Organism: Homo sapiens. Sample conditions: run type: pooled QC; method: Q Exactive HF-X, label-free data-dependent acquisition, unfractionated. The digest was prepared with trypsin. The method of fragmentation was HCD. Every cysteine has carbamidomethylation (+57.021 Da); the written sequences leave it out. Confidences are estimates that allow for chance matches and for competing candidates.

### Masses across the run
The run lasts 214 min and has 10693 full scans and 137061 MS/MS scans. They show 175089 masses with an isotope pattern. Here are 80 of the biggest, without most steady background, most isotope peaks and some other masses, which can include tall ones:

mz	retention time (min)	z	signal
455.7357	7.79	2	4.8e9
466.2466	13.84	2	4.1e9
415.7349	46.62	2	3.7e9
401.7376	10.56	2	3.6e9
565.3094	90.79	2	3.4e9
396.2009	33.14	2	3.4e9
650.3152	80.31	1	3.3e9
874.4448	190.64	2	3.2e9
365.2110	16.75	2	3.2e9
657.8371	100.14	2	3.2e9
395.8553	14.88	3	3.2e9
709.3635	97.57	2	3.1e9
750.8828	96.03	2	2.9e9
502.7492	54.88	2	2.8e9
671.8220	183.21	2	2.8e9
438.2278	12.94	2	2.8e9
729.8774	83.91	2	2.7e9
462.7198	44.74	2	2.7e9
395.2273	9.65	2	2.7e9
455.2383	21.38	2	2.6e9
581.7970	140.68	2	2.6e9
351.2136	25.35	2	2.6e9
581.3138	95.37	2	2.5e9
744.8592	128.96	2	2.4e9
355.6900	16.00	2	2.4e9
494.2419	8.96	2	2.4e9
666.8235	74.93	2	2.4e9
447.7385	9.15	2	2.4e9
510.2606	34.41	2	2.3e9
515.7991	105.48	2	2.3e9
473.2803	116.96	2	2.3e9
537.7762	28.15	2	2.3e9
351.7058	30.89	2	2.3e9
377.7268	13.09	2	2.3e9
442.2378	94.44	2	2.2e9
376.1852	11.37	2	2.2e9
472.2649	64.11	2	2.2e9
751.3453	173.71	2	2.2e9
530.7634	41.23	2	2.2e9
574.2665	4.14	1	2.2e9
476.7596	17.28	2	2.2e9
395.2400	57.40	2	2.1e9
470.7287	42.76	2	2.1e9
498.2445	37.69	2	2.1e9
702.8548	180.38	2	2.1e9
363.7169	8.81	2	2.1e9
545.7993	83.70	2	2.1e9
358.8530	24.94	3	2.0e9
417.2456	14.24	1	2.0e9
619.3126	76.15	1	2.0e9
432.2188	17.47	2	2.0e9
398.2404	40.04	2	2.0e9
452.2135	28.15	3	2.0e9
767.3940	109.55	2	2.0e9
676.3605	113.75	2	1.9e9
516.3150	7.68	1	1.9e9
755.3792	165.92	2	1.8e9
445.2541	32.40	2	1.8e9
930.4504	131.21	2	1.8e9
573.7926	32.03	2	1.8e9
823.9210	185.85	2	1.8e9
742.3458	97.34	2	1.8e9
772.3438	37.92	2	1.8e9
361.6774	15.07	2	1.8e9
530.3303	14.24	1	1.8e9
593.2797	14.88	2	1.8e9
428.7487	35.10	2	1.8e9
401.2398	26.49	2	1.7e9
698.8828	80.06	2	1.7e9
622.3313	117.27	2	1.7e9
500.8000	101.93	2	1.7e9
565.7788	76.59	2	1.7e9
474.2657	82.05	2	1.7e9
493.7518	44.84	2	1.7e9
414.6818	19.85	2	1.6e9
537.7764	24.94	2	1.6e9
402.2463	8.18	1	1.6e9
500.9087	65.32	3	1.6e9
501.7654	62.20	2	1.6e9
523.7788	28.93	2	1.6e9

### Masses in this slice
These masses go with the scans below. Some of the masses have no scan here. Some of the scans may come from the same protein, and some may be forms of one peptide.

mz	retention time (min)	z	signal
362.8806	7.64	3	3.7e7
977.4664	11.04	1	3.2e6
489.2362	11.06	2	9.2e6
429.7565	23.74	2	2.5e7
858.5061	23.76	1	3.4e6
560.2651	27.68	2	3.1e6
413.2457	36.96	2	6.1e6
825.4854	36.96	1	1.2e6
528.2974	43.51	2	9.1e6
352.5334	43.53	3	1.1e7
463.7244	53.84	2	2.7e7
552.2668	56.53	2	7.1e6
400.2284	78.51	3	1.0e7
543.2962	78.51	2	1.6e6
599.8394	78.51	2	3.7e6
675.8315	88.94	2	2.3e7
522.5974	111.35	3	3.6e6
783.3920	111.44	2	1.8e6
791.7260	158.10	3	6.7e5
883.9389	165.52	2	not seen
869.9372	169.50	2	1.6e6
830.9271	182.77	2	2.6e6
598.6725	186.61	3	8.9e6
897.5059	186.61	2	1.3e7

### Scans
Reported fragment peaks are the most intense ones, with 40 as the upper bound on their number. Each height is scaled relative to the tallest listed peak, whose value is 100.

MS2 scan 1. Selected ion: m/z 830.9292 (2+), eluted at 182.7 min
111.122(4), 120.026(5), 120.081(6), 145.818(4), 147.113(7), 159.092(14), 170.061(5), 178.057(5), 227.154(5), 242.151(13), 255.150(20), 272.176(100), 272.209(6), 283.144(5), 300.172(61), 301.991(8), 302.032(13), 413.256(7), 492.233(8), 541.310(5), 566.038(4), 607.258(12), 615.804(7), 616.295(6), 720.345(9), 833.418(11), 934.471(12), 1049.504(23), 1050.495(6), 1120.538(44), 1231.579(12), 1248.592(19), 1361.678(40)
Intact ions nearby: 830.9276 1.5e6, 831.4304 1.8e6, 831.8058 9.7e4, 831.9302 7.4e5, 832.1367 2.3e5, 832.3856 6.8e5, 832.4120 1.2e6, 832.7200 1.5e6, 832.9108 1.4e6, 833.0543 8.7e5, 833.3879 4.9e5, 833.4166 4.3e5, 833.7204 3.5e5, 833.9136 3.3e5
Peak identities: 147.113 = y1 +K, 492.233 = y4 +ESE, 607.258 = y5 +D, 720.345 = y6 +L, 833.418 = y7 +L, 934.471 = y8 +T, 1049.504 = y9 +D, 1120.538 = y10 +A, 1248.592 = y11 +Q, 1361.678 = y12 +I, 300.172 = b2 +WI, 413.256 = b3 +I, 541.310 = b4 +Q, 1231.579 = y11-NH3, 615.804 = y11-H2O(2+), 616.295 = y11-NH3(2+), 272.176 = a2, 242.151 = internal IQ, 159.092 = immonium W
Peptide call: WIIQADTLLDESEK
Probability: 99%
Other possibilities: -
Protein: Dystrophin (DMD, P11532)

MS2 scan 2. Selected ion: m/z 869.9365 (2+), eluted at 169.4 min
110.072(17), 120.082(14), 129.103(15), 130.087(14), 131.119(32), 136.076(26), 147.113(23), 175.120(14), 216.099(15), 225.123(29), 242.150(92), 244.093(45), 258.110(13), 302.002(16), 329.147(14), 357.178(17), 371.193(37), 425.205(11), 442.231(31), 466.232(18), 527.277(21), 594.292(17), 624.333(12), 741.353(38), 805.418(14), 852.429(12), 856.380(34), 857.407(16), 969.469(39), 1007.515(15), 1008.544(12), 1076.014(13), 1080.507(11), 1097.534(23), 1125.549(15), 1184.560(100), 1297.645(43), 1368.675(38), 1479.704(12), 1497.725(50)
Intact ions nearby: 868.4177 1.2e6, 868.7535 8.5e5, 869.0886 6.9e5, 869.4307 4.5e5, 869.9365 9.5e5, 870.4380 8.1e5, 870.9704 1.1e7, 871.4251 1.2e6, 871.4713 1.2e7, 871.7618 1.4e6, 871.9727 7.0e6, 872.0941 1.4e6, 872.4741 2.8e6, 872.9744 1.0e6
Peak identities: 147.113 = y1 +K, 466.232 = y3 +W[Trp->Kynurenin]E, 594.292 = y4 +Q, 741.353 = y5 +F, 856.380 = y6 +D, 969.469 = y7 +L, 1097.534 = y8 +Q, 1184.560 = y9 +S, 1297.645 = y10 +L, 1368.675 = y11 +A, 1497.725 = y12 +E, 242.150 = b2 +LQ, 371.193 = b3 +E, 442.231 = b4 +A, 129.103 = y1-H2O, 130.087 = y1-NH3, 1080.507 = y8-NH3, 1479.704 = y12-H2O, 225.123 = b2-NH3, 425.205 = b4-NH3, 624.333 = b6-H2O, 216.099 = internal SQ, 258.110 = internal QE, 329.147 = internal QEA, 357.178 = internal QLD, 120.082 = immonium F
Peptide call: LQEALSQLDFQW[Trp->Kynurenin]EK
Probability: 90%
Other possibilities: -
Protein: Dystrophin (DMD, P11532)

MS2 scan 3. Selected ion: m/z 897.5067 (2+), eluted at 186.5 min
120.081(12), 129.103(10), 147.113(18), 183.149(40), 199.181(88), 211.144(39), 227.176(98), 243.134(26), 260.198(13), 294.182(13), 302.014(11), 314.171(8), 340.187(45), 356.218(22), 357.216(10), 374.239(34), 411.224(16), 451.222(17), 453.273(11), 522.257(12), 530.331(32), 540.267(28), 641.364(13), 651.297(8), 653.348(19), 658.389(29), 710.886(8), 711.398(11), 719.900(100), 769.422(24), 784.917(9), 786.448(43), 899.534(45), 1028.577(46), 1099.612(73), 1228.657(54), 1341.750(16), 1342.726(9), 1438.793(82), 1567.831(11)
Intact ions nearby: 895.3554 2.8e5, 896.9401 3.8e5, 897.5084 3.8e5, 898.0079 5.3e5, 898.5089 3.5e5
Peak identities: 147.113 = y1 +K, 260.198 = y2 +L, 374.239 = y3 +N, 530.331 = y5 +GV, 658.389 = y6 +Q, 786.448 = y7 +Q, 899.534 = y8 +I, 1028.577 = y9 +E, 1099.612 = y10 +A, 1228.657 = y11 +E, 1341.750 = y12 +L, 1438.793 = y13 +P, 719.900 = y13(2+), 1567.831 = y14 +E, 227.176 = b2 +LL, 356.218 = b3 +E, 453.273 = b4 +P, 129.103 = y1-H2O, 357.216 = y3-NH3, 641.364 = y6-NH3, 769.422 = y7-NH3, 199.181 = a2, 183.149 = internal PL-CO, 211.144 = internal PL, 243.134 = internal LE, 314.171 = internal LEA, 340.187 = internal LEP, 411.224 = internal PLEA, 540.267 = internal PLEAE, 653.348 = internal PLEAEI
Peptide call: LLEPLEAEIQQGVNLK
Probability: 99%
Other possibilities: -
Protein: Dystrophin (DMD, P11532)

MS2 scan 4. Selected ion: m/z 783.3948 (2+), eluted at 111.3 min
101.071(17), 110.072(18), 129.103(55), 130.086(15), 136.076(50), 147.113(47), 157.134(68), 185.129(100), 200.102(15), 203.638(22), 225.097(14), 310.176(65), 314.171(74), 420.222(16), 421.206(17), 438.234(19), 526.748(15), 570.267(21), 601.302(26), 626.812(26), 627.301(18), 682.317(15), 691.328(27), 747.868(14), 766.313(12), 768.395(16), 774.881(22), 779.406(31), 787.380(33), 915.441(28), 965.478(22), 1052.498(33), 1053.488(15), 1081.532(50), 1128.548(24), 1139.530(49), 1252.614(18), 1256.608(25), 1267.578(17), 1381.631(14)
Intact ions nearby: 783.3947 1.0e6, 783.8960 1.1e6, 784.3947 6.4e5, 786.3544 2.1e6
Peak identities: 147.113 = y1 +K, 310.176 = y2 +Y, 438.234 = y3 +Q, 601.302 = y4 +Y, 787.380 = y5 +W, 915.441 = y6 +Q, 1052.498 = y7 +H, 526.748 = y7(2+), 1139.530 = y8 +S, 570.267 = y8(2+), 1252.614 = y9 +I, 626.812 = y9(2+), 691.328 = y10(2+) +E, 747.868 = y11(2+) +L, 185.129 = b2 +AL, 314.171 = b3 +E, 779.406 = b7, 965.478 = b8 +W, 1128.548 = b9 +Y, 1256.608 = b10 +Q, 129.103 = y1-H2O, 130.086 = y1-NH3, 420.222 = y3-H2O, 421.206 = y3-NH3, 682.317 = y10-H2O(2+), 157.134 = a2, 774.881 = p-NH3(2+), 225.097 = internal SH, 101.071 = immonium Q, 110.072 = immonium H, 136.076 = immonium Y
Peptide call: ALEISHQWYQYK
Probability: 99%
Other possibilities: -
Protein: Dystrophin (DMD, P11532)

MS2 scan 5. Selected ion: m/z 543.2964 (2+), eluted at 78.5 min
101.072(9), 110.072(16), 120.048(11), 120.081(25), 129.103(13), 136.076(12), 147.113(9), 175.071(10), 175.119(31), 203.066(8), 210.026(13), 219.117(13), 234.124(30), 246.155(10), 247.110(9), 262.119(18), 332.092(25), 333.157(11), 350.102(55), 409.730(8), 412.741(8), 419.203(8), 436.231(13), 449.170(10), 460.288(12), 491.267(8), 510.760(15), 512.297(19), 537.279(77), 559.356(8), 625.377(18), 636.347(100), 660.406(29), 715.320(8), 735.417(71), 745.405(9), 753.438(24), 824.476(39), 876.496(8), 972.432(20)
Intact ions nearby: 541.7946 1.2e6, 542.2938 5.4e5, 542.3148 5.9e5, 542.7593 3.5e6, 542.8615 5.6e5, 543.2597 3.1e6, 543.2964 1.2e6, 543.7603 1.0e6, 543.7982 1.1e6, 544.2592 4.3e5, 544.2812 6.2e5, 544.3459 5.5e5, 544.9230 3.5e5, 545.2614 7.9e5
Peak identities: 175.119 = y1 +R, 512.297 = y4 +HTV, 625.377 = y5 +I, 753.438 = y6 +Q, 824.476 = y7 +A, 412.741 = y7(2+), 262.119 = b2 +NF, 333.157 = b3 +A, 234.124 = a2, 101.072 = immonium Q, 110.072 = immonium H, 120.081 = immonium F
Peptide call: NFAQIHTVR
Probability: 99%
Other possibilities: -
Protein: Dystrophin (DMD, P11532)

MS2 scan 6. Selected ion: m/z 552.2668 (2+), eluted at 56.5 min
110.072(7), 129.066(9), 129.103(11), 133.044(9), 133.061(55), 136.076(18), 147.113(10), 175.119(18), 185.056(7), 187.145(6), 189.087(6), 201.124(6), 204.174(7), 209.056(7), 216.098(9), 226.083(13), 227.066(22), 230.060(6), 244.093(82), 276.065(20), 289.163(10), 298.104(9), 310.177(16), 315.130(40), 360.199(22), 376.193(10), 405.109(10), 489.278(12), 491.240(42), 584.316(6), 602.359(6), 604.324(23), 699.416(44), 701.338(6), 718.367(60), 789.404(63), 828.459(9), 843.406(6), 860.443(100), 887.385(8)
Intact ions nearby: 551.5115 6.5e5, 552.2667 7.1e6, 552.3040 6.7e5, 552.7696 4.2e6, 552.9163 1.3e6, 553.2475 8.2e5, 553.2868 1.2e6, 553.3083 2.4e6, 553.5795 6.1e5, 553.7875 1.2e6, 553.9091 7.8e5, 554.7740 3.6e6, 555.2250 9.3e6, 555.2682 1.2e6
Peak identities: 175.119 = y1 +R, 289.163 = y2 +N, 360.199 = y3 +A, 491.240 = y4 +M, 604.324 = y5 +L, 718.367 = y6 +N, 789.404 = y7 +A, 860.443 = y8 +A, 244.093 = b2 +DQ, 315.130 = b3 +A, 701.338 = y6-NH3, 226.083 = b2-H2O, 227.066 = b2-NH3, 298.104 = b3-NH3, 216.098 = a2
Peptide call: DQAANLMANR
Probability: 99%
Other possibilities: -
Protein: Dystrophin (DMD, P11532)
Likely interfering peptide: CDEPILSNR (2+), giving 276.065 = b2, 376.193 = y3, 405.109 = b3, 489.278 = y4, 602.359 = y5, 699.416 = y6, 828.459 = y7

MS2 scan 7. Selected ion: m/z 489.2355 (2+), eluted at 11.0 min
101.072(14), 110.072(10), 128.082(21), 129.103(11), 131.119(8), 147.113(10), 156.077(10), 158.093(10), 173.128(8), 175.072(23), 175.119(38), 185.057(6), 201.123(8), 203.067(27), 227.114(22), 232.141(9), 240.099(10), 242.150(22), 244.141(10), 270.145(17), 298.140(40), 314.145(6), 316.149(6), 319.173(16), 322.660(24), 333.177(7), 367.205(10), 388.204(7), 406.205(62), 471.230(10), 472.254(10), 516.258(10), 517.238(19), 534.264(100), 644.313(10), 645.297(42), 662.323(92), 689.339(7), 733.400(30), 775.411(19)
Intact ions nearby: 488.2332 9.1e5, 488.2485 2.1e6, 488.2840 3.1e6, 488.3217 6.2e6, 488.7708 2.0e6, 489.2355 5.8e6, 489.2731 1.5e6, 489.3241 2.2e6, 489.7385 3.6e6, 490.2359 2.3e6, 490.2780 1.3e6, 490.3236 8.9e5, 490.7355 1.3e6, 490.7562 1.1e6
Peak identities: 175.119 = y1 +R, 232.141 = y2 +G, 319.173 = y3 +S, 406.205 = y4 +S, 534.264 = y5 +Q, 662.323 = y6 +Q, 775.411 = y7 +L, 388.204 = y7(2+), 203.067 = b2 +DS, 316.149 = b3 +L, 158.093 = y1-NH3, 516.258 = y5-H2O, 517.238 = y5-NH3, 644.313 = y6-H2O, 645.297 = y6-NH3, 322.660 = y6-H2O(2+), 185.057 = b2-H2O, 298.140 = b3-H2O, 175.072 = a2, 173.128 = internal SL-CO, 201.123 = internal SL, 242.150 = internal LQ, 101.072 = immonium Q
Peptide call: DSLQQSSGR
Probability: 99%
Other possibilities: -
Protein: Dystrophin (DMD, P11532)

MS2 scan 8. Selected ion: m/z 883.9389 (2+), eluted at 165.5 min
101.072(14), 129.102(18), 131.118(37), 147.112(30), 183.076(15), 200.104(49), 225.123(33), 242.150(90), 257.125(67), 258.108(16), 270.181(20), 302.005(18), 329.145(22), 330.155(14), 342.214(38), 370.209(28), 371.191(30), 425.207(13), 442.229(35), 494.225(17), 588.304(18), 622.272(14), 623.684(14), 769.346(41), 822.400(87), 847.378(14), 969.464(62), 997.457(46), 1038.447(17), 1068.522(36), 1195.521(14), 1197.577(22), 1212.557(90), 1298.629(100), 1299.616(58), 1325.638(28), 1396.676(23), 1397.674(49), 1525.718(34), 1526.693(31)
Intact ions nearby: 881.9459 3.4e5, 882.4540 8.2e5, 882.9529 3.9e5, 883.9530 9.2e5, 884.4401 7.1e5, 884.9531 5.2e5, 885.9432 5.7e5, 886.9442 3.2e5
Relative to scan 2, the neutral mass is about 28.00 Da heavier. Recurring here: that scan's b2, b3, b4 and y1. Moved by the same mass: scan 2's y3 to 494.225, y5 to 769.346, y7 to 997.457, y9 to 1212.557, y10 to 1325.638.
Peak identities: 147.112 = y1 +K, 494.225 = y3 +W[Dioxidation]E, 622.272 = y4 +Q, 769.346 = y5 +F, 997.457 = y7 +LD, 1212.557 = y9 +SQ, 1325.638 = y10 +L, 1396.676 = y11 +A, 1525.718 = y12 +E, 242.150 = b2 +LQ, 371.191 = b3 +E, 442.229 = b4 +A, 129.102 = y1-H2O, 1195.521 = y9-NH3, 225.123 = b2-NH3, 425.207 = b4-NH3, 329.145 = internal QEA, 101.072 = immonium Q
Peptide call: LQEALSQLDFQW[Dioxidation]EK
Probability: 90%
Other possibilities: -
Protein: Dystrophin (DMD, P11532)

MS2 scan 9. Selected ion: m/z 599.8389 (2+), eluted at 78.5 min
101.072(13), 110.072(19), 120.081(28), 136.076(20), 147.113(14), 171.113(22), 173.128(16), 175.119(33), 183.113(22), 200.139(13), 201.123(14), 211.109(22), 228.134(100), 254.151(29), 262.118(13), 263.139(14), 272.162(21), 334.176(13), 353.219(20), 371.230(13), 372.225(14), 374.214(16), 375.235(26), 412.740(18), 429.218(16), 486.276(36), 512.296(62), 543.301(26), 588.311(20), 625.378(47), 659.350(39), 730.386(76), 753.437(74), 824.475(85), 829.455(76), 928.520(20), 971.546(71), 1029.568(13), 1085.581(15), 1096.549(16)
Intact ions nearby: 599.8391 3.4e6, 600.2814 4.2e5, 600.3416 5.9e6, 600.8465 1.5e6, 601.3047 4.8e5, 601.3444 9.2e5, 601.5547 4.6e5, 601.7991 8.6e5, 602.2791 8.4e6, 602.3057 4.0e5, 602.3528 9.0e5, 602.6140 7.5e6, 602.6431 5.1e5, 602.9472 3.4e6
Relative to scan 5, the neutral mass is about 113.09 Da heavier. The two peak together, so the shorter may have broken off the longer in the ion source. Shared peaks include that scan's y1, y4, y5, y6, y7 and y7(2+).
Peak identities: 175.119 = y1 +R, 375.235 = y3 +TV, 512.296 = y4 +H, 625.378 = y5 +I, 753.437 = y6 +Q, 824.475 = y7 +A, 412.740 = y7(2+), 971.546 = y8 +F, 486.276 = y8(2+), 1085.581 = y9 +N, 543.301 = y9(2+), 228.134 = b2 +LN, 211.109 = b2-NH3, 429.218 = b4-NH3, 200.139 = a2, 173.128 = internal TV-CO, 183.113 = internal TV-H2O, 201.123 = internal TV, 262.118 = internal NF, 101.072 = immonium Q, 110.072 = immonium H, 120.081 = immonium F
Peptide call: LNFAQIHTVR
Probability: 99%
Other possibilities: -
Protein: Dystrophin (DMD, P11532)

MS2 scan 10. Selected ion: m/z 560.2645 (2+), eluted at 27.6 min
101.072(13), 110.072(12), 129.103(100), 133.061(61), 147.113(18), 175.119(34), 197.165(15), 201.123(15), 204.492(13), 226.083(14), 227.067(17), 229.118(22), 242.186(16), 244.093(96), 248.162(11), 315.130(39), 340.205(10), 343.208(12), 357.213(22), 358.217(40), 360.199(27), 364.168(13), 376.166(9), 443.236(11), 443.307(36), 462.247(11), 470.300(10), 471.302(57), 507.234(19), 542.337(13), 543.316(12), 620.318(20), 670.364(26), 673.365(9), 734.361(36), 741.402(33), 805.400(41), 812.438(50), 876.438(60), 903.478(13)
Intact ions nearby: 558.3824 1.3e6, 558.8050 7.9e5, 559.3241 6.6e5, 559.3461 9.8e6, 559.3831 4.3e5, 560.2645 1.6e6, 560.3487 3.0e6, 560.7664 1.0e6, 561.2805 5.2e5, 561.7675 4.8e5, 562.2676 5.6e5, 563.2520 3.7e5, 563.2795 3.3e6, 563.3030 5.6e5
Against scan 6, the neutral mass is about 16.00 Da heavier. Recurring here: that scan's b2, b3, y1 and y3. Shifted by that mass: that scan's y4 to 507.234, y5 to 620.318, y6 to 734.361, y7 to 805.400, y8 to 876.438.
Peak identities: 175.119 = y1 +R, 360.199 = y3 +AN, 507.234 = y4 +M[Oxidation], 620.318 = y5 +L, 734.361 = y6 +N, 805.400 = y7 +A, 876.438 = y8 +A, 244.093 = b2 +DQ, 315.130 = b3 +A, 443.236 = y4-CH4SO, 670.364 = y6-CH4SO, 741.402 = y7-CH4SO, 812.438 = y8-CH4SO, 226.083 = b2-H2O, 227.067 = b2-NH3, 101.072 = immonium Q
Peptide call: DQAANLM[Oxidation]ANR
Probability: 99%
Other possibilities: -
Protein: Dystrophin (DMD, P11532)

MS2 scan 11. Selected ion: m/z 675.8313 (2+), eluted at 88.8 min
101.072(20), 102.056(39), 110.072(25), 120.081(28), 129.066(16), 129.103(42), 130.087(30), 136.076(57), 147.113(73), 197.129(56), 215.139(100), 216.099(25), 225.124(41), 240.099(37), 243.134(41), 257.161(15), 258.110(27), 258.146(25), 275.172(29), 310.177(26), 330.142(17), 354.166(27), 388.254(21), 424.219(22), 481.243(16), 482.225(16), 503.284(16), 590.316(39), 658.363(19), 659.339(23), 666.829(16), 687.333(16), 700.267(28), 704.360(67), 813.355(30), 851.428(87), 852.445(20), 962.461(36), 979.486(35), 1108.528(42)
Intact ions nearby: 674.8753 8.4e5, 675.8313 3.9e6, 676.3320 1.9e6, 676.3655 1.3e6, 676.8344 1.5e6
Peak identities: 147.113 = y1 +K, 275.172 = y2 +Q, 388.254 = y3 +I, 503.284 = y4 +D, 590.316 = y5 +S, 704.360 = y6 +N, 851.428 = y7 +F, 979.486 = y8 +Q, 1108.528 = y9 +E, 243.134 = b2 +EL, 129.103 = y1-H2O, 130.087 = y1-NH3, 257.161 = y2-H2O, 258.146 = y2-NH3, 687.333 = y6-NH3, 962.461 = y8-NH3, 481.243 = y8-H2O(2+), 225.124 = b2-H2O, 354.166 = b3-H2O, 482.225 = b4-H2O, 102.056 = a1, 215.139 = a2, 666.829 = p-H2O(2+), 240.099 = internal EQ-H2O, 258.110 = internal EQ, 101.072 = immonium Q, 120.081 = immonium F
Peptide call: ELEQFNSDIQK
Probability: 99%
Other possibilities: -
Protein: Dystrophin (DMD, P11532)

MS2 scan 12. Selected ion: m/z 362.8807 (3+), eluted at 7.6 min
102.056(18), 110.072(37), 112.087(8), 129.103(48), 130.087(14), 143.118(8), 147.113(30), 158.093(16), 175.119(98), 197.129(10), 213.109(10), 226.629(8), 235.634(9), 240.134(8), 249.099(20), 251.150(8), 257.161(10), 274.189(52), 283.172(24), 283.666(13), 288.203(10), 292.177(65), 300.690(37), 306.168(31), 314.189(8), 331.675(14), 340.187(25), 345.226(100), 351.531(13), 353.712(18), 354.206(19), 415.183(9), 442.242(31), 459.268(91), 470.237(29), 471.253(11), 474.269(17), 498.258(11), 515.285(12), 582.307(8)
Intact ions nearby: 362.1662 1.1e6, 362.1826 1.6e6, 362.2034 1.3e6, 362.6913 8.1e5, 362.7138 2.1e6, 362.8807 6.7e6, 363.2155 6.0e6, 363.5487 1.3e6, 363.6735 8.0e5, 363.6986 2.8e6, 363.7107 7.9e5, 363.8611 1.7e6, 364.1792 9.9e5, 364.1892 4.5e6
Peak identities: 175.119 = y1 +R, 274.189 = y2 +V, 345.226 = y3 +A, 459.268 = y4 +N, 129.103 = b2(2+) +KK, 515.285 = b4 +EE, 158.093 = y1-NH3, 257.161 = y2-NH3, 442.242 = y4-NH3, 498.258 = b4-NH3, 102.056 = immonium E, 112.087 = immonium R-NH3
Peptide call: KKEELNAVR
Probability: 99%
Other possibilities: -
Protein: Dystrophin (DMD, P11532)

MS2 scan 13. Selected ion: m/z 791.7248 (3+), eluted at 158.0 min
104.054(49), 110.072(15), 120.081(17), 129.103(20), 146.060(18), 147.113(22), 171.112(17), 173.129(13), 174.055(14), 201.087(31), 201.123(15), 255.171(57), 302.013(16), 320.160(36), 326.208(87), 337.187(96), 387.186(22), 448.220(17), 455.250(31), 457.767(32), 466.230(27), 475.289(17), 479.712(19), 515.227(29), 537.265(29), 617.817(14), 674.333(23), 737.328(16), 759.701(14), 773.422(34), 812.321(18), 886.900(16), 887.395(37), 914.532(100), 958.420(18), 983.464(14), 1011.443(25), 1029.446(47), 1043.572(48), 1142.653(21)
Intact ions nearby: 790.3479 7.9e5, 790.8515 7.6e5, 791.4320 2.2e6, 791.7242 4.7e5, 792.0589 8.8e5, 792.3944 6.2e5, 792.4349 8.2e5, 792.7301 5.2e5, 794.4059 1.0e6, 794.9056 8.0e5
Peak identities: 147.113 = y1 +K, 475.289 = y4 +QLS, 914.532 = y8, 457.767 = y8(2+), 1043.572 = y9 +E, 1142.653 = y10 +V, 958.420 = b10, 1029.446 = b11 +A, 129.103 = y1-H2O, 1011.443 = b11-H2O, 387.186 = internal EGLS, 104.054 = immonium M
Peptide call: QAEGLSEDGAAMAVEPTQIQLSK
Probability: 90%
Other possibilities: -
Protein: Dystrophin (DMD, P11532)

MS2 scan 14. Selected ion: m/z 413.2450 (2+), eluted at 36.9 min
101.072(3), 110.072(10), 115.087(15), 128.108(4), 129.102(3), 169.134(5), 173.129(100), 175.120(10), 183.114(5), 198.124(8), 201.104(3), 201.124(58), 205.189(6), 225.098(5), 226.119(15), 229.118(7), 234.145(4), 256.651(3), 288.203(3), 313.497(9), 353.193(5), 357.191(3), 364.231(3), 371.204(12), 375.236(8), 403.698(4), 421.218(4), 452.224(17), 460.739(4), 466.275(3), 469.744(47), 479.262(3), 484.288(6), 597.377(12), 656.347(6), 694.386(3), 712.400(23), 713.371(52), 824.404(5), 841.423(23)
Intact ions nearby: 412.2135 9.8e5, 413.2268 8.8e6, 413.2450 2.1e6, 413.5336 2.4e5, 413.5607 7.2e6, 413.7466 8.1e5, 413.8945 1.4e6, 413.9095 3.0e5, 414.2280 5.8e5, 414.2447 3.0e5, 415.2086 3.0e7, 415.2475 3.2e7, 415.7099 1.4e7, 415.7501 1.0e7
Peak identities: 234.145 = y2 +SK, 371.204 = y3 +H, 484.288 = y4 +I, 597.377 = y5 +I, 712.400 = y6 +D, 229.118 = b2 +ID, 129.102 = y1-H2O, 353.193 = y3-H2O, 466.275 = y4-H2O, 694.386 = y6-H2O, 201.124 = a2, 479.262 = internal DIIH, 110.072 = immonium H
Peptide call: IDIIHSK
Probability: 99%
Other possibilities: -
Protein: Dystrophin (DMD, P11532)

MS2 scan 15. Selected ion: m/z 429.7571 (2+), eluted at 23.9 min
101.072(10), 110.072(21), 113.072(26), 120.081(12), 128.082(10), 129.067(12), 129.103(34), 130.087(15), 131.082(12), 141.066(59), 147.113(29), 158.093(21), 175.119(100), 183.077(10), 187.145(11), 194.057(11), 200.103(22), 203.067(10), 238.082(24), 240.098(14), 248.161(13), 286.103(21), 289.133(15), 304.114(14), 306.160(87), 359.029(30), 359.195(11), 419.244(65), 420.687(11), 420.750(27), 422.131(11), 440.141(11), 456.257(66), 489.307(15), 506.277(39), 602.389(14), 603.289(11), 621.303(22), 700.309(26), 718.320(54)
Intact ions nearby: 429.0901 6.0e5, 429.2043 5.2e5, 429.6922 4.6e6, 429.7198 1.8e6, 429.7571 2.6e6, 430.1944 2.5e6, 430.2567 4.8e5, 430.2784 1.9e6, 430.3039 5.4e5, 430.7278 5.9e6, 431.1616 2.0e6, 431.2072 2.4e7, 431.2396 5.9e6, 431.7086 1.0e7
Peak identities: 147.113 = y1 +K, 248.161 = y2 +T, 489.307 = y4 +LQ, 602.389 = y5 +L, 129.103 = y1-H2O, 130.087 = y1-NH3, 359.195 = y3-NH3, 240.098 = b2-NH3, 101.072 = a1, 420.750 = p-H2O(2+)
Peptide call: QQLLQTK
Probability: 90%
Other possibilities: -
Protein: Dystrophin (DMD, P11532)

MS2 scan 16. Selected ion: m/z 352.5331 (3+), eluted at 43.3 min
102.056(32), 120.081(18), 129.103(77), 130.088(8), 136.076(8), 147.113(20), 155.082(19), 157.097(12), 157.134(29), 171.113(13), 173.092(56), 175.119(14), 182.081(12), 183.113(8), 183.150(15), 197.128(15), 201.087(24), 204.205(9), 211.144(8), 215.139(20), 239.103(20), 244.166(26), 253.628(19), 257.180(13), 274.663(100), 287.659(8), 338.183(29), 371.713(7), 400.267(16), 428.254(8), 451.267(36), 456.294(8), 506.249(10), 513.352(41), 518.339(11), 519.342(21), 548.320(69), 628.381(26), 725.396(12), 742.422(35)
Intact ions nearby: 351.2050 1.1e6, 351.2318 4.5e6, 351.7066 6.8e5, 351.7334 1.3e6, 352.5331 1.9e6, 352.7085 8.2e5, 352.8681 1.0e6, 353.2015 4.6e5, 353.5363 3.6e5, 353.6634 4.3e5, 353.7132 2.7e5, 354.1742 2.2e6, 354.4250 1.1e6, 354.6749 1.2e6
Peak identities: 147.113 = y1 +K, 244.166 = y2 +P, 400.267 = y3 +R, 513.352 = y4 +I, 257.180 = y4(2+), 628.381 = y5 +D, 742.422 = y6 +N, 371.713 = y6(2+), 428.254 = y7(2+) +L, 201.087 = b2 +AE, 129.103 = y1-H2O, 130.088 = y1-NH3, 725.396 = y6-NH3, 173.092 = a2, 102.056 = immonium E
Peptide call: AELNDIRPK
Probability: 99%
Other possibilities: -
Protein: Dystrophin (DMD, P11532)

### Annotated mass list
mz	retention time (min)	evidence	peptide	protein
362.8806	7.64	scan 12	KKEELNAVR	DMD
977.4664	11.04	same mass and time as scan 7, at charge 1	DSLQQSSGR	DMD
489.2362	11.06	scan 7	DSLQQSSGR	DMD
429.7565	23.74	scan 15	QQLLQTK	DMD
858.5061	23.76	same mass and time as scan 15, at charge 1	QQLLQTK	DMD
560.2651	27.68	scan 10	DQAANLM[Oxidation]ANR	DMD
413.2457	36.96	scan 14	IDIIHSK	DMD
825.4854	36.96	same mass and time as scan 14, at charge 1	IDIIHSK	DMD
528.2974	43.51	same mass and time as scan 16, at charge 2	AELNDIRPK	DMD
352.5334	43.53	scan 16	AELNDIRPK	DMD
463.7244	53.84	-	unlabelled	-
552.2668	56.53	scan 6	DQAANLMANR	DMD
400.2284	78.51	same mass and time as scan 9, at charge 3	LNFAQIHTVR	DMD
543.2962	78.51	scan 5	NFAQIHTVR	DMD
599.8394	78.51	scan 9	LNFAQIHTVR	DMD
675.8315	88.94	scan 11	ELEQFNSDIQK	DMD
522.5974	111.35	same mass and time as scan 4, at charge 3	ALEISHQWYQYK	DMD
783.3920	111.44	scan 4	ALEISHQWYQYK	DMD
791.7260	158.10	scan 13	QAEGLSEDGAAMAVEPTQIQLSK	DMD
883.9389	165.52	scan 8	LQEALSQLDFQW[Dioxidation]EK	DMD
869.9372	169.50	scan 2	LQEALSQLDFQW[Trp->Kynurenin]EK	DMD
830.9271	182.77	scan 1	WIIQADTLLDESEK	DMD
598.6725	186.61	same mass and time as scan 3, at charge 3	LLEPLEAEIQQGVNLK	DMD
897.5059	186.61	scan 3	LLEPLEAEIQQGVNLK	DMD

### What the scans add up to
- Scans 1, 2, 3, 4, 5, 6, 7, 8, 9, 10, 11, 12, 13, 14, 15 and 16: 14 peptides of Dystrophin (DMD, P11532). These scans cover residues 1694-1707, 1722-1730, 1736-1745, 1782-1808, 1851-1857, 1872-1883, 1922-1930, 1932-1954, 1969-1978, 2043-2058 and 2074-2087 of its 3685 residues.